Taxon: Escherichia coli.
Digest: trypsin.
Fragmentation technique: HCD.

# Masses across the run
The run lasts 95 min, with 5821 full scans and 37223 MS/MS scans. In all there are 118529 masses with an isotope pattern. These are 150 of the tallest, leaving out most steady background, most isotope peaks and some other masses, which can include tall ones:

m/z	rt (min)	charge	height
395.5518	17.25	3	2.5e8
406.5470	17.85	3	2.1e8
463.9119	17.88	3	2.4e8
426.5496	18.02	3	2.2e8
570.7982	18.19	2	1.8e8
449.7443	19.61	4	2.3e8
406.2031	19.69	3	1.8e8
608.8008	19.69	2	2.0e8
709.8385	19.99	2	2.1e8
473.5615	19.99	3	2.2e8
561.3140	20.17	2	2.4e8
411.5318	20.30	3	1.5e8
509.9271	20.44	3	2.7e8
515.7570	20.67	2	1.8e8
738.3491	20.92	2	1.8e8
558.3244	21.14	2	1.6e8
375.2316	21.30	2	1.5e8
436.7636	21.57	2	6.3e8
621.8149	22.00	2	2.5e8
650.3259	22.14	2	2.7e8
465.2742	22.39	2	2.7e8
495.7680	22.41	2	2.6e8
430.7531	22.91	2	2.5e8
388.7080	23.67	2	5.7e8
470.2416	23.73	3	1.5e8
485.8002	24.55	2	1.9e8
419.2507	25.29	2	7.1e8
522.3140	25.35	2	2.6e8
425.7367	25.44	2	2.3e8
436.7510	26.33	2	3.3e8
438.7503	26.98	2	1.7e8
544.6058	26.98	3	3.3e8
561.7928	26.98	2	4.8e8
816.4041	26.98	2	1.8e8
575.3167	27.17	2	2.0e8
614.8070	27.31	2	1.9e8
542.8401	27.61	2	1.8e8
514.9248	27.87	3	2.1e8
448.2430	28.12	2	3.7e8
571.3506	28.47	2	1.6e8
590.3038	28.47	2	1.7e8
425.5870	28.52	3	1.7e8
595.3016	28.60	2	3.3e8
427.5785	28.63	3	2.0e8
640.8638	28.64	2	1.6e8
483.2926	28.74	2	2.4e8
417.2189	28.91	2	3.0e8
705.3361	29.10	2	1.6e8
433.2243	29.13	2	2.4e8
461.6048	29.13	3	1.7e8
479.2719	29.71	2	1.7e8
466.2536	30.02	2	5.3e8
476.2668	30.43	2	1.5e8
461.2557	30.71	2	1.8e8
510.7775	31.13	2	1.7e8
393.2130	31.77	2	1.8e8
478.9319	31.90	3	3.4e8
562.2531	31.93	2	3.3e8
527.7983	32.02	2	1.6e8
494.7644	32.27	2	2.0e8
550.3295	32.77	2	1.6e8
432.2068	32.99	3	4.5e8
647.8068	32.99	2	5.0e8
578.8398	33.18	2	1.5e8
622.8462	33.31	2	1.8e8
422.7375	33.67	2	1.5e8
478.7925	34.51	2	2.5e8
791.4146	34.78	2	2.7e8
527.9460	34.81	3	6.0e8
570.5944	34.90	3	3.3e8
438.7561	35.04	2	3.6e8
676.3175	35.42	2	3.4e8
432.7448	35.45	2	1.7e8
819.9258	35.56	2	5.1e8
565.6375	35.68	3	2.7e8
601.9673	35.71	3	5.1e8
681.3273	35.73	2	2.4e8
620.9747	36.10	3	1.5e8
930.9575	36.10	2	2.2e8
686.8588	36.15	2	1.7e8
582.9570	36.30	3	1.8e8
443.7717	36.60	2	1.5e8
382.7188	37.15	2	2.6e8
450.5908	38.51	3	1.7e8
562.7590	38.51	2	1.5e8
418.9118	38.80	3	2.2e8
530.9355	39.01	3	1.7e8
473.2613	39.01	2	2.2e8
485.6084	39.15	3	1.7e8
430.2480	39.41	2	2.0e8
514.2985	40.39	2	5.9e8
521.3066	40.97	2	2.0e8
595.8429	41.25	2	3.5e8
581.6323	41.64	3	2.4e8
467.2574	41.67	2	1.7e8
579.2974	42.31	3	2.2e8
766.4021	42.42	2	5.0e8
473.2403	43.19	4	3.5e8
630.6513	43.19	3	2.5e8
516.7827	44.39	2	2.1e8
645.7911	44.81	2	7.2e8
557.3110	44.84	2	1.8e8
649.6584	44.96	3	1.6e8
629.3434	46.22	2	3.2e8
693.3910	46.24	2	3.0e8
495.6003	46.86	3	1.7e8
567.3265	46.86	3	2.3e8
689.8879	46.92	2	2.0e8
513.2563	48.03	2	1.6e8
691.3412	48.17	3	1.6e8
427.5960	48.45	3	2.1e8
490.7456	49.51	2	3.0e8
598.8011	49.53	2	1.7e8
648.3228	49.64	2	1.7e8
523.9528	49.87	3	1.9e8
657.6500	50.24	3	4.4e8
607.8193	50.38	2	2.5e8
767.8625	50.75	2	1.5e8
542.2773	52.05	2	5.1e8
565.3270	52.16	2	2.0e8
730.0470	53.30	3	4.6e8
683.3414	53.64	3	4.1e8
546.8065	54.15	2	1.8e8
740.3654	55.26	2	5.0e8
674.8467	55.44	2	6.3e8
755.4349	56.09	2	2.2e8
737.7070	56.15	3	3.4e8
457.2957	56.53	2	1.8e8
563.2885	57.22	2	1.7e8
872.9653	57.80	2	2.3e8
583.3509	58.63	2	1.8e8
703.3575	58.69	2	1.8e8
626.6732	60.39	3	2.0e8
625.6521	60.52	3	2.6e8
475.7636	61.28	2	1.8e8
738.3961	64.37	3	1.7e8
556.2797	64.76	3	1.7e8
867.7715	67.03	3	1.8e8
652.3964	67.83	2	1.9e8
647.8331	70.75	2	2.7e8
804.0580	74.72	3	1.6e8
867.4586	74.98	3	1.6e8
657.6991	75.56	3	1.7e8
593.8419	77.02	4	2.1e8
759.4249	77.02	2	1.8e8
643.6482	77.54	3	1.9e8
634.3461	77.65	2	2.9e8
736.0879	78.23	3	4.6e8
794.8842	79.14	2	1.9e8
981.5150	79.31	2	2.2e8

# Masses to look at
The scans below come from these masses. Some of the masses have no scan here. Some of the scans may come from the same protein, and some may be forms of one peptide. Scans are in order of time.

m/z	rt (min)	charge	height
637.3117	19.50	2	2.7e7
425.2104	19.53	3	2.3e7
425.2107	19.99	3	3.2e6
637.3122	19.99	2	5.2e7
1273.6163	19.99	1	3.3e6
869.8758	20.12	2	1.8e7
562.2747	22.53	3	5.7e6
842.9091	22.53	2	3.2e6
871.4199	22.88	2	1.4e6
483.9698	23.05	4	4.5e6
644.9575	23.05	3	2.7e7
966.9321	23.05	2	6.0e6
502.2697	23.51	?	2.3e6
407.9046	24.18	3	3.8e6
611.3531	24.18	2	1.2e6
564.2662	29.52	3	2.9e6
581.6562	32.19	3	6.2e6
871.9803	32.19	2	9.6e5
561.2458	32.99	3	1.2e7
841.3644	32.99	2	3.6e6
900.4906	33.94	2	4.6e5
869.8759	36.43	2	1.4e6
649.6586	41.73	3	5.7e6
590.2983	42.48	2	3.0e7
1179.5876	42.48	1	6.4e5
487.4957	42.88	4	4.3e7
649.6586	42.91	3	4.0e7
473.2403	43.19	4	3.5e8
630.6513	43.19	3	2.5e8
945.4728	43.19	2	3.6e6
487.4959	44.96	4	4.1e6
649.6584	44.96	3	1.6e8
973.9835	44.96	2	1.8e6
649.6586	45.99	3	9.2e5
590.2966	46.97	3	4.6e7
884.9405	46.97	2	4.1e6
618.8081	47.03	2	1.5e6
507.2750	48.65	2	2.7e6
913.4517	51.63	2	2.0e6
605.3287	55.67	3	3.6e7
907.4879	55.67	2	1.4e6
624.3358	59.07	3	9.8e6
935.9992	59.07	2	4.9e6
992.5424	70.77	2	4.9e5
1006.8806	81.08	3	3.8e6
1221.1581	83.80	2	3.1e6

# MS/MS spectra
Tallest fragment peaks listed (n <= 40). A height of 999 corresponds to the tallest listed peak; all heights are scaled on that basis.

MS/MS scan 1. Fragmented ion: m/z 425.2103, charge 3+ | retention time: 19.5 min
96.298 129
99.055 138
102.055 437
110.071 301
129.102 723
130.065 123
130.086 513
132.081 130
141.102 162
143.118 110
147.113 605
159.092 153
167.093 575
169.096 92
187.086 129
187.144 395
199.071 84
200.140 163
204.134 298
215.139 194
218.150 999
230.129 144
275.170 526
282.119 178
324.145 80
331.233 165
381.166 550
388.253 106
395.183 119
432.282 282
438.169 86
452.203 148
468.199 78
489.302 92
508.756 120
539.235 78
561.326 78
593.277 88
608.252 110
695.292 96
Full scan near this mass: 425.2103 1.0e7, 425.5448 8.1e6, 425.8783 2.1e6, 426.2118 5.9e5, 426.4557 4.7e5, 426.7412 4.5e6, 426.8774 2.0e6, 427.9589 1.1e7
Possible sequences:
* [Carbamidomethyl]-AWHSSSETIAK: 40%
* AWH[Carbamidomethyl]SSSETIAK: 35%
Protein: Alkyl hydroperoxide reductase C (ahpC, P0AE10), if the peptide is right
What each peak is, taking the likeliest candidate:
imm(E)	102.055
imm(H)	110.071
y1-H2O	129.102
y1-NH3	130.086
y1	147.113
imm(W)	159.092
y2-H2O	200.140
y2	218.150
y3	331.233
y4	432.282
b3	452.203
b4	539.235
y5	561.326
b5-H2O	608.252
b6-H2O	695.292

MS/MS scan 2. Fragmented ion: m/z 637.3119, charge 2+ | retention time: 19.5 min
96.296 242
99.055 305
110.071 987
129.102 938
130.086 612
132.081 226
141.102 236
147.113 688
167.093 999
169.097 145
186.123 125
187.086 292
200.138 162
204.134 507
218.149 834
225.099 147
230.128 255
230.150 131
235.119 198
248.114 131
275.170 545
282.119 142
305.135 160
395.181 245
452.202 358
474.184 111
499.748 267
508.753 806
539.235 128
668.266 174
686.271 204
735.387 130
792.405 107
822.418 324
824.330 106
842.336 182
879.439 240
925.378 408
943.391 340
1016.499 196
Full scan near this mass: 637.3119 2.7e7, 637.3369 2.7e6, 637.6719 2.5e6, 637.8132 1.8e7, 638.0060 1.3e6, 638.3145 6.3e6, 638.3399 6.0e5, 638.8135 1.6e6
Possible sequences:
* AWH[Carbamidomethyl]SSSETIAK: 75%
Protein: Alkyl hydroperoxide reductase C (ahpC, P0AE10), if the peptide is right
What each peak is:
imm(H)	110.071
y1-H2O	129.102
y1-NH3	130.086
y1	147.113
y2-H2O	200.138
y2	218.149
a2	230.128
internal H[Carbamidomethyl]S	282.119
b3	452.202
y9-H2O^2	499.748
y9^2	508.753
b4	539.235
y7	735.387
y8	822.418
b7-H2O	824.330
b7	842.336
b8-H2O	925.378
b8	943.391
y9	1016.499

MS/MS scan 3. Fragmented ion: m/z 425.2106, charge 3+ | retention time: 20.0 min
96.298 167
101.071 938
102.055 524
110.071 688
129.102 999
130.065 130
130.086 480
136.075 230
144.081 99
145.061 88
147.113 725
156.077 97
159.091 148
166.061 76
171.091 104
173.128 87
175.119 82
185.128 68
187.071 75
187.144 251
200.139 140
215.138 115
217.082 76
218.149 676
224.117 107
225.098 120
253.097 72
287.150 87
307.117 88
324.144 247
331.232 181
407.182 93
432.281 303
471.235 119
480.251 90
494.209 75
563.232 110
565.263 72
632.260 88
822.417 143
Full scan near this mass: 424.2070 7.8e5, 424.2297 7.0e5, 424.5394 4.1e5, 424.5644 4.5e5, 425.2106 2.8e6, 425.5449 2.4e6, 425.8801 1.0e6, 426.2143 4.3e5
Possible sequences:
* [Carbamidomethyl]-AWHSSSETIAK: 60%
* AWH[Carbamidomethyl]SSSETIAK: 10%
Protein: Alkyl hydroperoxide reductase C (ahpC, P0AE10), if the peptide is right
What each peak is, taking the likeliest candidate:
a1	101.071
imm(E)	102.055
imm(H)	110.071
y1-H2O	129.102
y1-NH3	130.086
y1	147.113
imm(W)	159.091
internal IA	185.128
internal TI-CO	187.144
y2-H2O	200.139
internal TI	215.138
internal SE	217.082
y2	218.149
internal HS	225.098
a2	287.150
internal WH	324.144
y3	331.232
y4	432.281
y9-H2O^2	471.235
y8	822.417

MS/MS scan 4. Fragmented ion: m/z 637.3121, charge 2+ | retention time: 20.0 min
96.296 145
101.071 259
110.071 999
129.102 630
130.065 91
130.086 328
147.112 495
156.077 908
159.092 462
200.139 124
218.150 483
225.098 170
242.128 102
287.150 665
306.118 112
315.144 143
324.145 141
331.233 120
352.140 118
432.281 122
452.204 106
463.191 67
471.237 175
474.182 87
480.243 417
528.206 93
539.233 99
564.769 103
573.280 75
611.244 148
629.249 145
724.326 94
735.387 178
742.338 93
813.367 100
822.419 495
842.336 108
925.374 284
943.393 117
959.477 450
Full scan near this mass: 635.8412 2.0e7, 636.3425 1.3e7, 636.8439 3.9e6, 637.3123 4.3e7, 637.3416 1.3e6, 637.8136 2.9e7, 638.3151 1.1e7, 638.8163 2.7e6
Possible sequences:
* [Carbamidomethyl]-AWHSSSETIAK: 85%
Protein: Alkyl hydroperoxide reductase C (ahpC, P0AE10)
What each peak is:
a1	101.071
imm(H)	110.071
y1-H2O	129.102
y1-NH3	130.086
y1	147.112
imm(W)	159.092
y2-H2O	200.139
y2	218.150
internal HS	225.098
a2	287.150
b2	315.144
internal WH	324.145
y3	331.233
y4	432.281
b3	452.204
b8-H2O^2	463.191
y9-H2O^2	471.237
y9^2	480.243
b4	539.233
y10-NH3^2	564.769
y10^2	573.280
y7	735.387
y8	822.419
b7	842.336
b8-H2O	925.374
b8	943.393
y9	959.477

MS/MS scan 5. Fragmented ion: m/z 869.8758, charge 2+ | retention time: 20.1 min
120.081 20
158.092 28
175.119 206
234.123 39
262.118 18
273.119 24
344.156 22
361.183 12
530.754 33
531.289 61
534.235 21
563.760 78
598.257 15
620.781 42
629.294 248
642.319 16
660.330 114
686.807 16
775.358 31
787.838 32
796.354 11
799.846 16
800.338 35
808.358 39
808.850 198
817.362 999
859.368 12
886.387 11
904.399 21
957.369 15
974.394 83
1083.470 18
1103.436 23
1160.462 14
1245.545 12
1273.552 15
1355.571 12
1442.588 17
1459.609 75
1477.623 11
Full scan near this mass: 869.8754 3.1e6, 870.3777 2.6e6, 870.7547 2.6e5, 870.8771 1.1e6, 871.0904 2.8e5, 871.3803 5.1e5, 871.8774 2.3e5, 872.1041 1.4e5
Possible sequences:
* [Carbamidomethyl]-NFDNMREDEGLADR: 35%
* NFDNM[Carbamidomethyl]REDEGLADR: 25%
* NFD[Carbamidomethyl]NMREDEGLADR: 15%
Protein: Alkyl hydroperoxide reductase C (ahpC, P0AE10), if the peptide is right
What each peak is, taking the likeliest candidate:
imm(F)	120.081
y1-NH3	158.092
y1	175.119
y2-NH3	273.119
y3-NH3	344.156
y3	361.183
y9^2	530.754
y5	531.289
y6-H2O	642.319
y6	660.330
y7	775.358
y8-H2O	886.387
y8	904.399

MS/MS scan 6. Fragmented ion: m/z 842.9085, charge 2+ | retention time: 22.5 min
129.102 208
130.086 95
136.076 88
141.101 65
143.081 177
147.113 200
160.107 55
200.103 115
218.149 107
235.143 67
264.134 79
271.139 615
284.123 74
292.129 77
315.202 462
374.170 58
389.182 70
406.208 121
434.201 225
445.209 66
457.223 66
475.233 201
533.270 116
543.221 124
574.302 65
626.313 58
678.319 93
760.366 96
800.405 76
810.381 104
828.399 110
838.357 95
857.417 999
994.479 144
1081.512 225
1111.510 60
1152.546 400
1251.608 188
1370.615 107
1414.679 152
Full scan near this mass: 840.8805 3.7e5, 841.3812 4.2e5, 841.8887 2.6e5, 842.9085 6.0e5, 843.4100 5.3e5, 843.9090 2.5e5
Possible sequences:
* AAQYVASHPGEVC[Carbamidomethyl]PAK: 99%
Protein: Alkyl hydroperoxide reductase C (ahpC, P0AE10)
What each peak is:
y1-H2O	129.102
y1-NH3	130.086
imm(Y)	136.076
b2	143.081
y1	147.113
internal AQ	200.103
y2	218.149
internal QY-CO	264.134
b3	271.139
internal PGE	284.123
internal QY	292.129
y3	315.202
a4	406.208
b4	434.201
y4-H2O	457.223
y4	475.233
b5	533.270
internal PGEVC[Carbamidomethyl]	543.221
y5	574.302
y12^2	626.313
y7	760.366
a8	800.405
b8-H2O	810.381
b8	828.399
y8	857.417
y9	994.479
y10	1081.512
b11	1111.510
y11	1152.546
y12	1251.608
b13	1370.615
y13	1414.679

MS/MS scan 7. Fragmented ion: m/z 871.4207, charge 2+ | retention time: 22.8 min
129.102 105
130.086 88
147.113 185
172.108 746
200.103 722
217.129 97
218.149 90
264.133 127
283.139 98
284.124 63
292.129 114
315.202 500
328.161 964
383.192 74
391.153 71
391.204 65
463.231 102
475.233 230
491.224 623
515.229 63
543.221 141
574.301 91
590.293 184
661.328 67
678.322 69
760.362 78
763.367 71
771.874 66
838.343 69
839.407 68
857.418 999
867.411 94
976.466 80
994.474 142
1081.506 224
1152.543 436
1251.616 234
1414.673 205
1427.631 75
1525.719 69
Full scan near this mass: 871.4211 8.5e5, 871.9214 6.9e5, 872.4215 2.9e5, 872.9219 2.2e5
Against scan 6, this peptide measures about 57.02 Da heavier. Shared peaks include that scan's y5, y7, y8, y9, y10, y11, y12 and y13. Moved by the same mass: that scan's b2 to 200.103, b3 to 328.161, b4 to 491.224, b5 to 590.293, b13 to 1427.631.
Possible sequences:
* [Carbamidomethyl]-AAQYVASHPGEVC[Carbamidomethyl]PAK: 75%
Protein: Alkyl hydroperoxide reductase C (ahpC, P0AE10), if the peptide is right
What each peak is:
y1-H2O	129.102
y1-NH3	130.086
y1	147.113
a2	172.108
b2	200.103
y2	218.149
internal QY-CO	264.133
internal PGE	284.124
internal QY	292.129
y3	315.202
b3	328.161
internal PGEV	383.192
a4	463.231
y4	475.233
b4	491.224
internal PGEVC[Carbamidomethyl]	543.221
y5	574.301
b5	590.293
b6	661.328
y7	760.362
y14^2	771.874
y8-H2O	839.407
y8	857.418
b8-H2O	867.411
y9-H2O	976.466
y9	994.474
y10	1081.506
y11	1152.543
y12	1251.616
y13	1414.673
b13	1427.631
y14-NH3	1525.719

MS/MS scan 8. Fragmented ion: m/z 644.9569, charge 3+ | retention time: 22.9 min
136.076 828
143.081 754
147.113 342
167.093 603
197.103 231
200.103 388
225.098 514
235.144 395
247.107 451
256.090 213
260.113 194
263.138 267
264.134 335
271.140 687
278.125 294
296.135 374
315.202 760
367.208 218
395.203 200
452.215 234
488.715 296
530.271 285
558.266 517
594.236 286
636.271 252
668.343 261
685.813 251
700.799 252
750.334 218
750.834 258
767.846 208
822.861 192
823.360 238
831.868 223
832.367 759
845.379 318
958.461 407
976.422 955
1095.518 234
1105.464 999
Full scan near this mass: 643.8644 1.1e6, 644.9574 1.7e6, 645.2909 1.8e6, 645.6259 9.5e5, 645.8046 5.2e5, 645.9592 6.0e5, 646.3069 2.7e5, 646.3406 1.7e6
Possible sequences:
* AAQYVASHPGEVC[Glutathione]PAK: 35%
Protein: Alkyl hydroperoxide reductase C (ahpC, P0AE10), if the peptide is right
What each peak is:
imm(Y)	136.076
b2	143.081
y1	147.113
b3	271.140
internal ASH-H2O	278.125
internal ASH	296.135
y3	315.202
internal VASH	395.203
y11^2	700.799
y12^2	750.334
y12^2 isotope	750.834
y13-H2O^2	822.861
y13-H2O^2 isotope	823.360
y13^2	831.868
y8	1105.464

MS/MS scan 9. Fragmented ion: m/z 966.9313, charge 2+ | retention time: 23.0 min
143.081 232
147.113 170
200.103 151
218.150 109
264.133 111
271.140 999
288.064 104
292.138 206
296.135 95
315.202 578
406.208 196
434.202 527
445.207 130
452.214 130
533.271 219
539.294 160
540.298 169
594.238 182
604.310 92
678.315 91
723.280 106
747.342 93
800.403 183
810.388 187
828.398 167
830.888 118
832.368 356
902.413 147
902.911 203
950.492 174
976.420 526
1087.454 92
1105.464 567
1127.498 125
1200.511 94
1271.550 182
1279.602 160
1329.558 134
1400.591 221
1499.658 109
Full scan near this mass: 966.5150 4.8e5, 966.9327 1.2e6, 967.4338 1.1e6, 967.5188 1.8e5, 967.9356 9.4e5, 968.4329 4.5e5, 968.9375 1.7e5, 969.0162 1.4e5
Against scan 6, the neutral mass is about 248.05 Da heavier. The peaks in common include that scan's b2, b3, b4, b5, b8, y1, y2 and y3. Moved by the same mass: that scan's y4 to 723.280, y8 to 1105.464, y10 to 1329.558, y11 to 1400.591, y12 to 1499.658.
Possible sequences:
* AAQYVASHPGEVC[Glutathione]PAK: 90%
Protein: Alkyl hydroperoxide reductase C (ahpC, P0AE10)
What each peak is:
b2	143.081
y1	147.113
internal AQ	200.103
y2	218.150
b3	271.140
internal HPG	292.138
internal ASH	296.135
y3	315.202
a4	406.208
b4	434.202
b5	533.271
b6	604.310
y4	723.280
a8	800.403
b8-H2O	810.388
b8	828.398
y8-H2O	1087.454
y8	1105.464
y10	1329.558
y11	1400.591
y12	1499.658

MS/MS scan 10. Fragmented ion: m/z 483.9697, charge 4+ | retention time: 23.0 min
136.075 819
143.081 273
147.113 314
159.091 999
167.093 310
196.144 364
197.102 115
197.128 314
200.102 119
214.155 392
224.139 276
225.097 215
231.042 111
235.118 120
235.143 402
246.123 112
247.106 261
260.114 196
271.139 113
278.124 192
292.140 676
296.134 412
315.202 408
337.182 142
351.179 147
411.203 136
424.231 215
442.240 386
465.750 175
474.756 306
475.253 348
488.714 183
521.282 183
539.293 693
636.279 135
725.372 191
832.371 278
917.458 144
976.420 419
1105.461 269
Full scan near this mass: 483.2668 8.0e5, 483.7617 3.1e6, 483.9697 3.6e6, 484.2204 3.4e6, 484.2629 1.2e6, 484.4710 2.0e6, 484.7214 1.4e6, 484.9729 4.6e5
Possible sequences:
* AAQYVASHPGEVC[Glutathione]PAK: 35%
Protein: Alkyl hydroperoxide reductase C (ahpC, P0AE10), if the peptide is right
What each peak is:
imm(Y)	136.075
b2	143.081
y1	147.113
b3	271.139
y3	315.202
y8	1105.461

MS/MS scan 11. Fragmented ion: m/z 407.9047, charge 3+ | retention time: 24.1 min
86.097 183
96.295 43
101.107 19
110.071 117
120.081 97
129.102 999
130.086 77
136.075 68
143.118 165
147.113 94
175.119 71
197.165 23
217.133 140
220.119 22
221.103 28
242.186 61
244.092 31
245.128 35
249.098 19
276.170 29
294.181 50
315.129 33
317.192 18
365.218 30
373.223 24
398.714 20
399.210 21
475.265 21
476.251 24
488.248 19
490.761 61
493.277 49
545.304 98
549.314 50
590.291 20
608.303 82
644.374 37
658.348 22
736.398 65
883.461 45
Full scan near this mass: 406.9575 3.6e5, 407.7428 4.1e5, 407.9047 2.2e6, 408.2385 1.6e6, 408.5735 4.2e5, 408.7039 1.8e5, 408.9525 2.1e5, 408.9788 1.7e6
Possible sequences:
* IKPFKN[Deamidated]QAFK: 99%
Protein: Alkyl hydroperoxide reductase C (ahpC, P0AE10)
What each peak is:
imm(L/I)	86.097
imm(K)	101.107
imm(F)	120.081
y1-H2O	129.102
y1-NH3	130.086
y1	147.113
b2	242.186
y2-H2O	276.170
y2	294.181
internal N[Deamidated]QA	315.129
y3	365.218
internal KPF	373.223
y4-H2O	475.265
y4-NH3	476.251
internal PFKN[Deamidated]	488.248
y8^2	490.761
y4	493.277
y5	608.303
y6	736.398
y7	883.461

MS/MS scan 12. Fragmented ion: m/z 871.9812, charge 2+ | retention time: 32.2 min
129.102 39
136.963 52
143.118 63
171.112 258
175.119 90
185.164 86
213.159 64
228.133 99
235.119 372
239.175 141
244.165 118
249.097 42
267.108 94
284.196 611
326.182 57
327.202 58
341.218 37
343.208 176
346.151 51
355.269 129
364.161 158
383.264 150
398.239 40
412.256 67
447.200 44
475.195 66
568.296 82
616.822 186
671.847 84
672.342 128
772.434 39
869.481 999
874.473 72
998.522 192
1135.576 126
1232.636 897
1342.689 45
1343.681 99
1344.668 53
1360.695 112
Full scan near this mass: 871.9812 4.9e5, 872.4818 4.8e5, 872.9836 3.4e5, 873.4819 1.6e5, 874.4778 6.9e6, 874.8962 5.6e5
Possible sequences:
* VALVQPHEPGATTVPAR: 99%
Protein: Beta sliding clamp (dnaN, P0A990)
What each peak is:
a2	143.118
b2	171.112
y1	175.119
internal LV-CO	185.164
internal LV	213.159
internal VQ	228.133
internal PH	235.119
internal HE-H2O	249.097
internal HE	267.108
b3	284.196
y3-NH3	326.182
internal LVQ	341.218
y3	343.208
internal PHE-H2O	346.151
a4	355.269
internal PHE	364.161
b4	383.264
internal ALVQ	412.256
y11^2	568.296
y12^2	616.822
y13-H2O^2	671.847
y13-NH3^2	672.342
y8	772.434
y9	869.481
b8	874.473
y10	998.522
y11	1135.576
y12	1232.636
y13-H2O	1342.689
y13	1360.695

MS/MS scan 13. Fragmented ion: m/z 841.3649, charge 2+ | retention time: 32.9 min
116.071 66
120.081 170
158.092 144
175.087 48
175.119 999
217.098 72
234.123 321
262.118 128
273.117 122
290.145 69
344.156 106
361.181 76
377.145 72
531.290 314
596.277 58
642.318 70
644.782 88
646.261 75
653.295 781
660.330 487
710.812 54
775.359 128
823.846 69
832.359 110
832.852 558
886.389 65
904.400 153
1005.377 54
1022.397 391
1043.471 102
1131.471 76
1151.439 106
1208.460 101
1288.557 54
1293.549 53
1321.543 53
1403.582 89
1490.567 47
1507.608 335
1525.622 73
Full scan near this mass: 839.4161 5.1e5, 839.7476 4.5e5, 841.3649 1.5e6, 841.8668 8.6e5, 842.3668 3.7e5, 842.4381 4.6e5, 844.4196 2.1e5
Possible sequences:
* NFDNMREDEGLADR: 99%
Protein: Alkyl hydroperoxide reductase C (ahpC, P0AE10)
What each peak is:
imm(F)	120.081
y1-NH3	158.092
y1	175.119
a2	234.123
b2	262.118
y2-NH3	273.117
y2	290.145
y3-NH3	344.156
y3	361.181
b3	377.145
y5	531.290
y10^2	596.277
y6-H2O	642.318
y11-NH3^2	644.782
y11^2	653.295
y6	660.330
y12^2	710.812
y7	775.359
prec-H2O^2	832.359
prec-NH3^2	832.852
y8-H2O	886.389
y8	904.400
b8-NH3	1005.377
b8	1022.397
y9-NH3	1043.471
b9	1151.439
b10	1208.460
y11-NH3	1288.557
a11	1293.549
b11	1321.543
y12-NH3	1403.582
b13	1507.608

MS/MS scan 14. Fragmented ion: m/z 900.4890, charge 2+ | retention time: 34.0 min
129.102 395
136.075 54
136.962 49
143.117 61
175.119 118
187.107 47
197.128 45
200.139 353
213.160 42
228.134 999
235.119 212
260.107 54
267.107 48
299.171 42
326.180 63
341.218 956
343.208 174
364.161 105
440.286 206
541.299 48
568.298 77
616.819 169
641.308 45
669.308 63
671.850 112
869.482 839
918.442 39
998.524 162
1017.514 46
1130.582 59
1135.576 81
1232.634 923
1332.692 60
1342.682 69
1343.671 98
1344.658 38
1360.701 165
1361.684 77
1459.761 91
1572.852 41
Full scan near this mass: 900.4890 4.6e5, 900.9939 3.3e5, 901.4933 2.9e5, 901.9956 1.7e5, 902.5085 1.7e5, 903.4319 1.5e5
Compared with scan 12, the neutral mass is about 57.02 Da heavier. The peaks in common include that scan's y3, y9, y10, y11, y11^2, y12, y12^2 and y13. Moved by the same mass: scan 12's b2 to 228.134, b3 to 341.218, b4 to 440.286.
Possible sequences:
* [Carbamidomethyl]-VALVQPHEPGATTVPAR: 70%
Protein: Beta sliding clamp (dnaN, P0A990), if the peptide is right
What each peak is:
a1	129.102
y1	175.119
internal VP	197.128
a2	200.139
internal LV	213.160
b2	228.134
internal PH	235.119
internal HE	267.107
y3-NH3	326.180
b3	341.218
y3	343.208
internal PHE	364.161
b4	440.286
y11^2	568.298
y12^2	616.819
y13-H2O^2	671.850
y9	869.482
y10	998.524
y11	1135.576
y12	1232.634
y13-H2O	1342.682
y13-NH3	1343.671
y13	1360.701
y14	1459.761
y15	1572.852

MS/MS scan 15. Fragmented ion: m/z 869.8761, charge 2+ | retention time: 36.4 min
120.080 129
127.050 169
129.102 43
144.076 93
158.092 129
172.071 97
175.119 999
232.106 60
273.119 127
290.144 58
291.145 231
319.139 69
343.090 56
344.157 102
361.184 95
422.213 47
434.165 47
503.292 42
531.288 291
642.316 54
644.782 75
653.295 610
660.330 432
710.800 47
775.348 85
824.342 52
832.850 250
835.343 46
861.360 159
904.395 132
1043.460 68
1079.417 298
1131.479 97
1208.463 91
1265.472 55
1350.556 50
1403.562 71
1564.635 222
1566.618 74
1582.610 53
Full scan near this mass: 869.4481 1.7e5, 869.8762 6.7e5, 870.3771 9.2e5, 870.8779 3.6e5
Against scan 13, this peptide measures about 57.02 Da heavier. Shared peaks include that scan's y2, y3, y5, y6, y7, y8, y11^2 and y12^2. Shifted by that mass: that scan's b2 to 319.139, b3 to 434.165, b8 to 1079.417, b9 to 1208.463, b10 to 1265.472.
Possible sequences:
* [Carbamidomethyl]-NFDNMREDEGLADR: 90%
Protein: Alkyl hydroperoxide reductase C (ahpC, P0AE10)
What each peak is:
imm(F)	120.080
a1	144.076
y1-NH3	158.092
b1	172.071
y1	175.119
y2-NH3	273.119
y2	290.144
a2	291.145
b2	319.139
y3-NH3	344.157
y3	361.184
b3	434.165
y5	531.288
y6-H2O	642.316
y11-NH3^2	644.782
y11^2	653.295
y6	660.330
y12^2	710.800
y7	775.348
b6	835.343
prec-NH3^2	861.360
y8	904.395
y9-NH3	1043.460
b8	1079.417
b9	1208.463
b10	1265.472
y12-NH3	1403.562
b13	1564.635

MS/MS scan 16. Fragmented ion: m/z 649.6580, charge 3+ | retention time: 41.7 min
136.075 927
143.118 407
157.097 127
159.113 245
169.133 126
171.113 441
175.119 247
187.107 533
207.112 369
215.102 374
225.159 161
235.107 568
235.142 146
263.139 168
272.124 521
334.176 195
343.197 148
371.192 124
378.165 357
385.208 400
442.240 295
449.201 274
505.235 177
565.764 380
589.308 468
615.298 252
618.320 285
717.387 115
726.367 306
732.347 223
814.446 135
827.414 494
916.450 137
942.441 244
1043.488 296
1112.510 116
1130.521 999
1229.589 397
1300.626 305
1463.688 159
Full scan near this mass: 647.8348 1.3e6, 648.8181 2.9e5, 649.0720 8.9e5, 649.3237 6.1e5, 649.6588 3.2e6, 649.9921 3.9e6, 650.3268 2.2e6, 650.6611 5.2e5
Possible sequences:
* LGVDVYAVSTDTHFTH[Carbamidomethyl]K: 55%
* LGVDVYAVSTDTHFTHK[Carbamidomethyl]: 20%
Protein: Alkyl hydroperoxide reductase C (ahpC, P0AE10), if the peptide is right
What each peak is, taking the likeliest candidate:
imm(Y)	136.075
a2	143.118
internal GV	157.097
internal VS-CO	159.113
b2	171.113
internal VS	187.107
internal YA-CO	207.112
internal VD	215.102
internal YA	235.107
internal VY-CO	235.142
internal VY	263.139
internal GVD	272.124
internal VYA	334.176
internal GVDV	371.192
internal DVY	378.165
b4	385.208
y3	442.240
internal DVYA	449.201
y9^2	565.764
y4	589.308
y10^2	615.298
y5	726.367
y12^2	732.347
y6	827.414
y7	942.441
y8	1043.488
y9-H2O	1112.510
y9	1130.521
y10	1229.589
y11	1300.626
y12	1463.688

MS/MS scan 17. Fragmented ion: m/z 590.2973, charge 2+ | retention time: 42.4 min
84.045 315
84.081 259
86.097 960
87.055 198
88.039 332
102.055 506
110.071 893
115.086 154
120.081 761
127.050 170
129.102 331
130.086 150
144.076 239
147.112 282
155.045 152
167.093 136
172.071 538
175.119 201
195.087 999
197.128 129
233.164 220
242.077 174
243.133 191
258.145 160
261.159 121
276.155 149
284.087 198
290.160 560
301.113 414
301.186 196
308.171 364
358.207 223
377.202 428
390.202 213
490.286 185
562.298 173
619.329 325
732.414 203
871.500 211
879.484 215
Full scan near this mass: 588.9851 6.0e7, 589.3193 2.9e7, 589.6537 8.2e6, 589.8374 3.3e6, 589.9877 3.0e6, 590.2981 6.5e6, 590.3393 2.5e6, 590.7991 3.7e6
Possible sequences:
* NGEFIEITEK: 99%
Protein: Alkyl hydroperoxide reductase C (ahpC, P0AE10)
What each peak is:
imm(E-H2O)	84.045
imm(K-NH3)	84.081
imm(L/I)	86.097
a1	87.055
imm(E)	102.055
imm(F)	120.081
y1-H2O	129.102
y1-NH3	130.086
a2	144.076
y1	147.112
b2-NH3	155.045
b2	172.071
internal FI-CO	233.164
internal IE	243.133
y2-H2O	258.145
internal FI	261.159
y2	276.155
b3-NH3	284.087
b3	301.113
y3	377.202
internal EFI	390.202
y4	490.286
y5	619.329
y6	732.414
y7	879.484
Probably co-isolated: HGIPVIGFGPGK/2 at m/z 589.84, with b2 195.087, y3 301.186, b3 308.171, y4 358.207, y6 562.298, y9 871.500

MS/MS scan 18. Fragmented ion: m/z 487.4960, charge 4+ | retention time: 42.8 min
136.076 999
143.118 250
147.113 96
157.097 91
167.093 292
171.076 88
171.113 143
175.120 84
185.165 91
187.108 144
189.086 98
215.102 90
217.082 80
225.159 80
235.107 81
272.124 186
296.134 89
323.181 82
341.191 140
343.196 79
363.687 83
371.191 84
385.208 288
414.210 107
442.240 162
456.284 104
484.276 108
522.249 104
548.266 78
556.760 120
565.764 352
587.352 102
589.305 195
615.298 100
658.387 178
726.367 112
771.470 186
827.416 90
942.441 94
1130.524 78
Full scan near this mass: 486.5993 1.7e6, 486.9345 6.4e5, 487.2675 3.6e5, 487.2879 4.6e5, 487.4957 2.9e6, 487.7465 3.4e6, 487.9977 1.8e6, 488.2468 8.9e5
Possible sequences:
* LGVDVYAVSTDTHFTH[Carbamidomethyl]K: 85%
Protein: Alkyl hydroperoxide reductase C (ahpC, P0AE10)
What each peak is:
imm(Y)	136.076
a2	143.118
y1	147.113
internal GV	157.097
internal ST-H2O	171.076
b2	171.113
internal VS	187.108
internal ST	189.086
internal VD	215.102
internal TD	217.082
internal YA	235.107
internal GVD	272.124
internal TH[Carbamidomethyl]	296.134
y2-H2O	323.181
y2	341.191
y5^2	363.687
internal GVDV	371.191
b4	385.208
y6^2	414.210
y3	442.240
a5	456.284
b5	484.276
y8^2	522.249
y9-H2O^2	556.760
y9^2	565.764
y4	589.305
y10^2	615.298
y5	726.367
y6	827.416
y7	942.441
y9	1130.524

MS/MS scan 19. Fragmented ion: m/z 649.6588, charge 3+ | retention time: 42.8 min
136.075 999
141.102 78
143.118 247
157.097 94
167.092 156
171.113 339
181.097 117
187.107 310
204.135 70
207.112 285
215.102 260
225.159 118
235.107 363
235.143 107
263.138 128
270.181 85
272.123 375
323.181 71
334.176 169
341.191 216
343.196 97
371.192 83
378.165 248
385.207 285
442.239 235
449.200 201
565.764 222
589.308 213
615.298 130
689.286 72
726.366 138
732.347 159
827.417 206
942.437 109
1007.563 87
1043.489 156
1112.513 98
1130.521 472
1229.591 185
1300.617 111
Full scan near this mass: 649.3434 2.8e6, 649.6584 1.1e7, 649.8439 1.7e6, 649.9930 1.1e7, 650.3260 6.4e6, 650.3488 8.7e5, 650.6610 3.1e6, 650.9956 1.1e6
Same neutral mass as scan 18, in a different charge state and at about the same time. A modification may sit on another residue here, which would move the fragments between the two sites. The peaks in common include scan 18's y3, y4, y5, y6, y7, y9, y9^2 and y10^2.
Possible sequences:
* LGVDVYAVSTDTHFTHK[Carbamidomethyl]: 60%
* LGVDVYAVSTDTHFTH[Carbamidomethyl]K: 10%
Protein: Alkyl hydroperoxide reductase C (ahpC, P0AE10), if the peptide is right
What each peak is, taking the likeliest candidate:
imm(Y)	136.075
a2	143.118
internal GV	157.097
b2	171.113
y1-NH3	187.107
y1	204.135
internal YA-CO	207.112
internal VD	215.102
internal YA	235.107
internal VY-CO	235.143
internal VY	263.138
b3	270.181
internal GVD	272.123
y2-H2O	323.181
internal VYA	334.176
y2	341.191
internal GVDV	371.192
internal DVY	378.165
b4	385.207
y3	442.239
internal DVYA	449.200
y9^2	565.764
y4	589.308
y10^2	615.298
y5	726.366
y12^2	732.347
y6	827.417
y7	942.437
y8	1043.489
y9-H2O	1112.513
y9	1130.521
y10	1229.591
y11	1300.617

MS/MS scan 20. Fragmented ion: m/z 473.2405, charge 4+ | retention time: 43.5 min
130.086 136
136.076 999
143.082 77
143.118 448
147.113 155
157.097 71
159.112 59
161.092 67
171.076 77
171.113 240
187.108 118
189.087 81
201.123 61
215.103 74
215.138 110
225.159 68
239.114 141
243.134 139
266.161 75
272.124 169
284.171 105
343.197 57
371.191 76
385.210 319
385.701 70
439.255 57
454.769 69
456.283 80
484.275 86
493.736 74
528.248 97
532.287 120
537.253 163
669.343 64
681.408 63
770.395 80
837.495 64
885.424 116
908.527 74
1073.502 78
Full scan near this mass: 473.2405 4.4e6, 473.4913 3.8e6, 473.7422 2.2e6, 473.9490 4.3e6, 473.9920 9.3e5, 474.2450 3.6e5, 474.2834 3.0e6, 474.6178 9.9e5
Relative to scan 18, this peptide measures about 57.02 Da lighter. Shared peaks include that scan's b2, b4, b5 and y1. Shifted by that mass, divided by the ion's charge: scan 18's y2 to 284.171, y4 to 532.287, y5 to 669.343, y6 to 770.395, y6^2 to 385.701.
Possible sequences:
* LGVDVYAVSTDTHFTHK: 99%
Protein: Alkyl hydroperoxide reductase C (ahpC, P0AE10)
What each peak is:
y1-NH3	130.086
imm(Y)	136.076
a2	143.118
y1	147.113
internal GV	157.097
internal VS-CO	159.112
internal ST-CO	161.092
internal ST-H2O	171.076
b2	171.113
internal VS	187.108
internal ST	189.087
internal VD	215.103
internal TH	239.114
y2-H2O	266.161
internal GVD	272.124
y2	284.171
internal GVDV	371.191
b4	385.210
y6^2	385.701
a5	456.283
b5	484.275
y8^2	493.736
y9-H2O^2	528.248
y4	532.287
y9^2	537.253
y5	669.343
y6	770.395
y7	885.424
y9	1073.502

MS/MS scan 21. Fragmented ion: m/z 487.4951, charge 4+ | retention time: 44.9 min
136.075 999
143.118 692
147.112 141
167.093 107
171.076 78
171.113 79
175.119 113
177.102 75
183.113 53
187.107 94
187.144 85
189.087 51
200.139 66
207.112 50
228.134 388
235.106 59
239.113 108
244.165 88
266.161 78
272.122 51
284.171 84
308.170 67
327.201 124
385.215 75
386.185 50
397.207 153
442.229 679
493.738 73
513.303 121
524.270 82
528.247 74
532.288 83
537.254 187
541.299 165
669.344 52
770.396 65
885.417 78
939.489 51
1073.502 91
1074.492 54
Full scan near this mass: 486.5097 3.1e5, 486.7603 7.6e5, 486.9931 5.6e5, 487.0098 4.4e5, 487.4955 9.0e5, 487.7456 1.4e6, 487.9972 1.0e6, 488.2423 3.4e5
Compared with scan 20, this peptide measures about 57.02 Da heavier. Recurring here: that scan's y2, y4, y5, y6, y7, y8^2, y9 and y9^2. Moved by the same mass: that scan's b2 to 228.134, b4 to 442.229, b5 to 541.299.
Possible sequences:
* [Carbamidomethyl]-LGVDVYAVSTDTHFTHK: 90%
Protein: Alkyl hydroperoxide reductase C (ahpC, P0AE10)
What each peak is:
imm(Y)	136.075
a1	143.118
y1	147.112
internal ST-H2O	171.076
b1	171.113
internal VS	187.107
internal ST	189.087
a2	200.139
internal YA-CO	207.112
b2	228.134
internal YA	235.106
internal TH	239.113
y2-H2O	266.161
internal GVD	272.122
y2	284.171
b3	327.201
y3	385.215
b4	442.229
y8^2	493.738
a5	513.303
y9-H2O^2	528.247
y4	532.288
y9^2	537.254
b5	541.299
y5	669.344
y6	770.396
y7	885.417
y9	1073.502

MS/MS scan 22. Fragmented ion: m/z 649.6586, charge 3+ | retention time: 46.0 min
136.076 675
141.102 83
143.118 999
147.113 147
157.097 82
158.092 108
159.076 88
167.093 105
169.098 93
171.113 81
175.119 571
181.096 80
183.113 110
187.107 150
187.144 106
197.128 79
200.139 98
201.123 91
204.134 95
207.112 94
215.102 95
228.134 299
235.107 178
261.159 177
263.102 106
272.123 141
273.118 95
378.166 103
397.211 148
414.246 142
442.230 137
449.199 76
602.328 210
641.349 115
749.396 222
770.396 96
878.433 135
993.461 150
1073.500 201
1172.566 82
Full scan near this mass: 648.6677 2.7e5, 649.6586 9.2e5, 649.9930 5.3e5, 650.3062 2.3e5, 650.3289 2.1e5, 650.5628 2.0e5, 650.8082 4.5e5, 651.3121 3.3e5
Possible sequences:
* [Carbamidomethyl]-LGVDVYAVSTDTHFTHK: 35%
Protein: Alkyl hydroperoxide reductase C (ahpC, P0AE10), if the peptide is right
What each peak is:
imm(Y)	136.076
a1	143.118
y1	147.113
internal GV	157.097
internal VS-H2O	169.098
b1	171.113
internal VS	187.107
a2	200.139
internal YA-CO	207.112
internal VD	215.102
b2	228.134
internal YA	235.107
internal GVD	272.123
internal DVY	378.166
b4	442.230
internal DVYA	449.199
y6	770.396
y9	1073.500
y10	1172.566

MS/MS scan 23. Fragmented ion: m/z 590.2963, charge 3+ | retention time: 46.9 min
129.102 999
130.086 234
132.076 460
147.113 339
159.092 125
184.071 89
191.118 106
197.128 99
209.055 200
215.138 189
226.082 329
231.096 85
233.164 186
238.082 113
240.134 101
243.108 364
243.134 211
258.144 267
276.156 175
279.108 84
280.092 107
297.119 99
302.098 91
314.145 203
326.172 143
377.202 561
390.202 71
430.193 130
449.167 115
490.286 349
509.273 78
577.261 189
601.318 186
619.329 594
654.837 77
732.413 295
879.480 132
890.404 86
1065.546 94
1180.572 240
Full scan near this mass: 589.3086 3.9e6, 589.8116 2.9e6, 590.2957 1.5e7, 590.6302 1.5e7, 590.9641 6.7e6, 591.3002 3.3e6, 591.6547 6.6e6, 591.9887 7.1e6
Compared with scan 17, the neutral mass is about 589.29 Da heavier. Shared peaks include scan 17's y1, y2, y3, y4, y5, y6 and y7. Moved by the same mass: that scan's b3 to 890.404 (b8 here).
Possible sequences:
* NQAFKN[Deamidated]GEFIEITEK: 98%
Protein: Alkyl hydroperoxide reductase C (ahpC, P0AE10)
What each peak is:
y1-H2O	129.102
y1-NH3	130.086
y1	147.113
internal IT-H2O	197.128
internal IT	215.138
b2-NH3	226.082
internal TE	231.096
b2	243.108
internal IE	243.134
y2-H2O	258.144
y2	276.156
b3-NH3	297.119
internal N[Deamidated]GE	302.098
b3	314.145
y3	377.202
internal EFI	390.202
internal KN[Deamidated]GE	430.193
internal N[Deamidated]GEF	449.167
y4	490.286
y5-H2O	601.318
y5	619.329
y11^2	654.837
y6	732.413
y7	879.480
b8	890.404
y9	1065.546
y10	1180.572

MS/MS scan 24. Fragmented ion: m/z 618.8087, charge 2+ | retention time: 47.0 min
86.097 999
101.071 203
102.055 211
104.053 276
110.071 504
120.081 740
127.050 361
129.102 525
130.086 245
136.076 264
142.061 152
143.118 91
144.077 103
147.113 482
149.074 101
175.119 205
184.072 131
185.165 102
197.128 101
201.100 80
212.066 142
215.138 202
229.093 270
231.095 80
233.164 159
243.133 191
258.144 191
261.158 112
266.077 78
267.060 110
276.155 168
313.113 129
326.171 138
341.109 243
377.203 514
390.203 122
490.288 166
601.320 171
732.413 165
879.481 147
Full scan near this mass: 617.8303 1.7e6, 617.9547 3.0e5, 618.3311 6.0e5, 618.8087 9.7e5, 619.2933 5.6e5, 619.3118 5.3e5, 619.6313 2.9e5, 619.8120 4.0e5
Against scan 17, this peptide measures about 57.02 Da heavier. Shared peaks include that scan's y1, y2, y3, y4, y6 and y7. Shifted by that mass: that scan's b2 to 229.093.
Possible sequences:
* [Carbamidomethyl]-NGEFIEITEK: 50%
Protein: Alkyl hydroperoxide reductase C (ahpC, P0AE10), if the peptide is right
What each peak is:
imm(L/I)	86.097
imm(E)	102.055
imm(F)	120.081
y1-H2O	129.102
y1-NH3	130.086
a1	144.077
y1	147.113
internal IT-H2O	197.128
a2	201.100
b2-NH3	212.066
internal IT	215.138
b2	229.093
internal TE	231.095
internal FI-CO	233.164
internal IE	243.133
y2-H2O	258.144
internal FI	261.158
y2	276.155
b3-NH3	341.109
y3	377.203
internal EFI	390.203
y4	490.288
y5-H2O	601.320
y6	732.413
y7	879.481

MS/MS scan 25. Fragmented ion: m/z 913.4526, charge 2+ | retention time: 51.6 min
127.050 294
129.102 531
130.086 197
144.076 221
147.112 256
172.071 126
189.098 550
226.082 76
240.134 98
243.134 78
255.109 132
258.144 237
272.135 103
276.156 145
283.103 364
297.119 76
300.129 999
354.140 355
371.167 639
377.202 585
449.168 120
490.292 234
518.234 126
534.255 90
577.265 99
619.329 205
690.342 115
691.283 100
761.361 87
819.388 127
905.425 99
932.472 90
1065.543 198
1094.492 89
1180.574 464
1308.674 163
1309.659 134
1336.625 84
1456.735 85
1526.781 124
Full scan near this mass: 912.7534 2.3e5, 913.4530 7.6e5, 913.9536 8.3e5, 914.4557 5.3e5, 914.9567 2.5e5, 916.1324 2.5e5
Relative to scan 23, this peptide measures about 57.02 Da heavier. Shared peaks include scan 23's y1, y2, y3, y4, y5 and y9.
Possible sequences:
* NQAFK[Carboxymethyl]NGEFIEITEK: 70%
Protein: Alkyl hydroperoxide reductase C (ahpC, P0AE10), if the peptide is right
What each peak is:
y1-H2O	129.102
y1-NH3	130.086
y1	147.112
b2-NH3	226.082
y2-H2O	258.144
y2	276.156
b3-NH3	297.119
y3	377.202
y4	490.292
y5	619.329
b6	761.361
y9	1065.543
b9	1094.492
b11	1336.625

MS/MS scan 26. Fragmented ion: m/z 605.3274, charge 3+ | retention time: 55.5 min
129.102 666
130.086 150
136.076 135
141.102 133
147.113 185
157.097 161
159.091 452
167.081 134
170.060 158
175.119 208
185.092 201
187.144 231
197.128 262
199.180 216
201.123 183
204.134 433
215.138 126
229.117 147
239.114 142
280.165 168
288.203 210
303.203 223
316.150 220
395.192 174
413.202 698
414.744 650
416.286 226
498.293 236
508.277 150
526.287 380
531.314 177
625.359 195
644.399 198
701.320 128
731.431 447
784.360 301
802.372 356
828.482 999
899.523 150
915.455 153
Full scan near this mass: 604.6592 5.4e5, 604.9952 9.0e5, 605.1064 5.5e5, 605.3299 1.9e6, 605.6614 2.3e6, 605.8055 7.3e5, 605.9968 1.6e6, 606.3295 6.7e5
Possible sequences:
* WKEGEATLAPSLDLVGK: 99%
Protein: Alkyl hydroperoxide reductase C (ahpC, P0AE10)
What each peak is:
y1-H2O	129.102
y1-NH3	130.086
y1	147.113
internal VG	157.097
imm(W)	159.091
internal PS-H2O	167.081
internal PS	185.092
internal TL-CO	187.144
internal TL-H2O	197.128
internal SL	201.123
y2	204.134
internal TL	215.138
internal LD	229.117
y3	303.203
internal SLD	316.150
internal PSLD	413.202
y8^2	414.744
y4	416.286
y10-NH3^2	498.293
internal PSLDL	526.287
y5	531.314
internal PSLDLV	625.359
y6	644.399
b6	701.320
y7	731.431
b7-H2O	784.360
b7	802.372
y8	828.482
y9	899.523
b8	915.455

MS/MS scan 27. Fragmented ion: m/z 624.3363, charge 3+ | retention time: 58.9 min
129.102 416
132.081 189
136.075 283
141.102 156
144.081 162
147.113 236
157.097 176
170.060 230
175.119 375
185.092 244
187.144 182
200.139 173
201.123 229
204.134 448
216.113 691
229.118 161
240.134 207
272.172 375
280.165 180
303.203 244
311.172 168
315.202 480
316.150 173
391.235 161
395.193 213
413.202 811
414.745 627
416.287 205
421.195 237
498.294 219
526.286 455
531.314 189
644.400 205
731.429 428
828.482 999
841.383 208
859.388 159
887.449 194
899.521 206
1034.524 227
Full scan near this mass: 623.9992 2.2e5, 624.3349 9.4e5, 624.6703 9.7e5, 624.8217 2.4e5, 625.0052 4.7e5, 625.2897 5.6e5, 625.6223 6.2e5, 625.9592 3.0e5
Possible sequences:
* [Carbamidomethyl]-WKEGEATLAPSLDLVGK: 45%
* WK[Carbamidomethyl]EGEATLAPSLDLVGK: 10%
Protein: Alkyl hydroperoxide reductase C (ahpC, P0AE10), if the peptide is right
What each peak is, taking the likeliest candidate:
y1-H2O	129.102
y1	147.113
internal VG	157.097
internal PS	185.092
internal SL	201.123
y2	204.134
a1	216.113
internal LD	229.118
y3	303.203
internal SLD	316.150
internal PSLD	413.202
y8^2	414.745
y4	416.287
b7-H2O^2	421.195
y10-NH3^2	498.294
internal PSLDL	526.286
y5	531.314
y6	644.400
y7	731.429
y8	828.482
b7-H2O	841.383
b7	859.388
y9	899.521

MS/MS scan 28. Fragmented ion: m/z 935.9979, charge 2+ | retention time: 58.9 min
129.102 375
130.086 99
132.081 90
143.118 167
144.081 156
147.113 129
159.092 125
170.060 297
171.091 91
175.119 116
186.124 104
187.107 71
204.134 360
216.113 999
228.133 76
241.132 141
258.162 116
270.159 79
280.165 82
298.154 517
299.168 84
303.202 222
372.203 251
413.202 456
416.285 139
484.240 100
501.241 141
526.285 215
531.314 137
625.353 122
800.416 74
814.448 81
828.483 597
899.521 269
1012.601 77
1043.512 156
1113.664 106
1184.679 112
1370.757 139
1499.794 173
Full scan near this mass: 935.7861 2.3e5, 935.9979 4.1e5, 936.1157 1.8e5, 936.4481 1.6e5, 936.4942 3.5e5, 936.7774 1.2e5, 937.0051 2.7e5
Against scan 26, the neutral mass is about 57.02 Da heavier. The peaks in common include that scan's y1, y2, y3, y4, y5, y8 and y9.
Possible sequences:
* [Carbamidomethyl]-WKEGEATLAPSLDLVGK: 90%
Protein: Alkyl hydroperoxide reductase C (ahpC, P0AE10)
What each peak is:
y1-H2O	129.102
y1-NH3	130.086
y1	147.113
imm(W)	159.092
y2-H2O	186.124
y2-NH3	187.107
y2	204.134
a1	216.113
y3	303.202
b2	372.203
internal PSLD	413.202
y4	416.285
b3	501.241
internal PSLDL	526.285
y5	531.314
internal PSLDLV	625.353
y16^2	814.448
y8	828.483
y9	899.521
y10	1012.601
b9	1043.512
y11	1113.664
y12	1184.679
y14	1370.757
y15	1499.794

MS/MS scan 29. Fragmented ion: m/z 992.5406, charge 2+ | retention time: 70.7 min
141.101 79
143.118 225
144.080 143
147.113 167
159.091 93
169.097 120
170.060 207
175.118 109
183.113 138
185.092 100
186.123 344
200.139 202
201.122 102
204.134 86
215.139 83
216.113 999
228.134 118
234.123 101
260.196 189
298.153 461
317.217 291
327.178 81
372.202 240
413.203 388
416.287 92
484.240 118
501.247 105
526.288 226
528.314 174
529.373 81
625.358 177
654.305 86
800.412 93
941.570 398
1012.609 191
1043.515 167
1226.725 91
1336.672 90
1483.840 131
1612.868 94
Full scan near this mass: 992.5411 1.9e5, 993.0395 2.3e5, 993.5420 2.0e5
Against scan 28, the neutral mass is about 113.09 Da heavier. Shared peaks include that scan's b2, b3 and b9. Moved by the same mass: scan 28's y1 to 260.196 (y2 here), y2 to 317.217 (y3 here), y3 to 416.287 (y4 here), y4 to 529.373 (y5 here), y8 to 941.570 (y9 here).
Possible sequences:
* [Carbamidomethyl]-WKEGEATLAPSLDLVGKI: 65%
* WK[Carbamidomethyl]EGEATLAPSLDLVGKI: 10%
Protein: Alkyl hydroperoxide reductase C (ahpC, P0AE10), if the peptide is right
What each peak is, taking the likeliest candidate:
internal AP-CO	141.101
imm(W)	159.091
internal AP	169.097
internal SL-H2O	183.113
internal PS	185.092
internal GK	186.123
internal SL	201.122
internal TL	215.139
a1	216.113
y2	260.196
y3	317.217
b2	372.202
internal PSLD	413.203
y4	416.287
b3	501.247
internal PSLDL	526.288
y5	529.373
internal PSLDLV	625.358
y9	941.570
y10	1012.609
b9	1043.515
y12	1226.725
y15	1483.840
y16	1612.868

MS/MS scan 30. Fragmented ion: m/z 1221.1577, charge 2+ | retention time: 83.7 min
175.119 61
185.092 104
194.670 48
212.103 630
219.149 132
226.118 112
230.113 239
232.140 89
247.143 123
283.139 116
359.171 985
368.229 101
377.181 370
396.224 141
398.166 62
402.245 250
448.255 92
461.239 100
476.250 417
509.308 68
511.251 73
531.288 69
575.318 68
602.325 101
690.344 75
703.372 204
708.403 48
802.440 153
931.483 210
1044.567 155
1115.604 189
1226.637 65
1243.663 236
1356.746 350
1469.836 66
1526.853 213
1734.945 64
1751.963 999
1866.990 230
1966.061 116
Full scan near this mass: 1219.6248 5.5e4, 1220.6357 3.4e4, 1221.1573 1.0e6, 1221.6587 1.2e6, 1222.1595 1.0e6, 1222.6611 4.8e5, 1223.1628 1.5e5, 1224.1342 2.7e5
Possible sequences:
* [Carbamidomethyl]-ATFVVDPQGIIQAIEVTAEGIGR: 75%
Protein: Alkyl hydroperoxide reductase C (ahpC, P0AE10), if the peptide is right
What each peak is:
y1	175.119
b2-H2O	212.103
internal FV-CO	219.149
internal PQ	226.118
b2	230.113
y2	232.140
internal FV	247.143
internal PQG	283.139
b3-H2O	359.171
b3	377.181
internal PQGI	396.224
internal DPQG	398.166
y4	402.245
a4	448.255
internal FVVD	461.239
b4	476.250
internal PQGII	509.308
y5	531.288
b5	575.318
y6	602.325
b6	690.344
y7	703.372
y8	802.440
y9	931.483
y10	1044.567
y11	1115.604
y12-NH3	1226.637
y12	1243.663
y13	1356.746
y14	1469.836
y15	1526.853
y17-NH3	1734.945
y17	1751.963
y18	1866.990
y19	1966.061

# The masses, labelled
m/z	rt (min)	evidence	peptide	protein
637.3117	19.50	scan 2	AWH[Carbamidomethyl]SSSETIAK (uncertain)	ahpC, if the peptide is right
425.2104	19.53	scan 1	[Carbamidomethyl]-AWHSSSETIAK (only a guess)	ahpC, if the peptide is right
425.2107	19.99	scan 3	[Carbamidomethyl]-AWHSSSETIAK (uncertain)	ahpC, if the peptide is right
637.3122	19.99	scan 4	[Carbamidomethyl]-AWHSSSETIAK	ahpC
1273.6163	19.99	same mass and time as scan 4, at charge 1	[Carbamidomethyl]-AWHSSSETIAK	ahpC
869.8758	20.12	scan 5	[Carbamidomethyl]-NFDNMREDEGLADR (only a guess)	ahpC, if the peptide is right
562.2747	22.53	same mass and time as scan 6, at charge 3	AAQYVASHPGEVC[Carbamidomethyl]PAK	ahpC
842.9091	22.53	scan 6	AAQYVASHPGEVC[Carbamidomethyl]PAK	ahpC
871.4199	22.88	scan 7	[Carbamidomethyl]-AAQYVASHPGEVC[Carbamidomethyl]PAK (uncertain)	ahpC, if the peptide is right
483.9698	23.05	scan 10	AAQYVASHPGEVC[Glutathione]PAK (only a guess)	ahpC, if the peptide is right
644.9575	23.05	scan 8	AAQYVASHPGEVC[Glutathione]PAK (only a guess)	ahpC, if the peptide is right
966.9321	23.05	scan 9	AAQYVASHPGEVC[Glutathione]PAK	ahpC
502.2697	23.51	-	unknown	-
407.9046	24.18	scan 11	IKPFKN[Deamidated]QAFK	ahpC
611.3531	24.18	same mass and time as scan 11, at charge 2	IKPFKN[Deamidated]QAFK	ahpC
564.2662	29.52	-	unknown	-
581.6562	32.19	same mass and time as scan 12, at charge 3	VALVQPHEPGATTVPAR	dnaN
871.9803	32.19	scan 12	VALVQPHEPGATTVPAR	dnaN
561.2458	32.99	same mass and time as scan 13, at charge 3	NFDNMREDEGLADR	ahpC
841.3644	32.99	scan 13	NFDNMREDEGLADR	ahpC
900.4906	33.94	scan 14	[Carbamidomethyl]-VALVQPHEPGATTVPAR (uncertain)	dnaN, if the peptide is right
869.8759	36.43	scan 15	[Carbamidomethyl]-NFDNMREDEGLADR	ahpC
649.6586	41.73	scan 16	LGVDVYAVSTDTHFTH[Carbamidomethyl]K (uncertain)	ahpC, if the peptide is right
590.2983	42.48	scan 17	NGEFIEITEK	ahpC
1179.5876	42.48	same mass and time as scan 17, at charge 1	NGEFIEITEK	ahpC
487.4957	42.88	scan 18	LGVDVYAVSTDTHFTH[Carbamidomethyl]K	ahpC
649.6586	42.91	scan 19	LGVDVYAVSTDTHFTHK[Carbamidomethyl] (uncertain)	ahpC, if the peptide is right
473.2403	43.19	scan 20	LGVDVYAVSTDTHFTHK	ahpC
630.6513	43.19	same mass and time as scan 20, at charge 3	LGVDVYAVSTDTHFTHK	ahpC
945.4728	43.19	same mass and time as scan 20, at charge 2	LGVDVYAVSTDTHFTHK	ahpC
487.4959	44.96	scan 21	[Carbamidomethyl]-LGVDVYAVSTDTHFTHK	ahpC
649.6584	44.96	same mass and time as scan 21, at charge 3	[Carbamidomethyl]-LGVDVYAVSTDTHFTHK	ahpC
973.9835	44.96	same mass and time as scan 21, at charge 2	[Carbamidomethyl]-LGVDVYAVSTDTHFTHK	ahpC
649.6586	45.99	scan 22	[Carbamidomethyl]-LGVDVYAVSTDTHFTHK (only a guess)	ahpC, if the peptide is right
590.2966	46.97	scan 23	NQAFKN[Deamidated]GEFIEITEK	ahpC
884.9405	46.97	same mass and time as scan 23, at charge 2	NQAFKN[Deamidated]GEFIEITEK	ahpC
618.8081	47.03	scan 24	[Carbamidomethyl]-NGEFIEITEK (uncertain)	ahpC, if the peptide is right
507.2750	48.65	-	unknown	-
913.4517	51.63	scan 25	NQAFK[Carboxymethyl]NGEFIEITEK (uncertain)	ahpC, if the peptide is right
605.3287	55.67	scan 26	WKEGEATLAPSLDLVGK	ahpC
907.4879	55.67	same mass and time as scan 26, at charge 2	WKEGEATLAPSLDLVGK	ahpC
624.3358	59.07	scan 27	[Carbamidomethyl]-WKEGEATLAPSLDLVGK (only a guess)	ahpC, if the peptide is right
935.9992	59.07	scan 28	[Carbamidomethyl]-WKEGEATLAPSLDLVGK	ahpC
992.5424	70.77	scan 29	[Carbamidomethyl]-WKEGEATLAPSLDLVGKI (uncertain)	ahpC, if the peptide is right
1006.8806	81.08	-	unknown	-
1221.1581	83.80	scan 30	[Carbamidomethyl]-ATFVVDPQGIIQAIEVTAEGIGR (uncertain)	ahpC, if the peptide is right

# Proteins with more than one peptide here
- Scans 4, 6, 9, 11, 13, 15, 17, 18, 20, 21, 23, 26 and 28: 8 peptides of Alkyl hydroperoxide reductase C (ahpC, P0AE10). These scans cover residues 8-27, 64-91, 107-120 and 154-186 of its 187 residues. Scans 1, 2, 3, 5, 7, 8, 10, 16, 19, 22, 24, 25, 27, 29 and 30 may belong here too.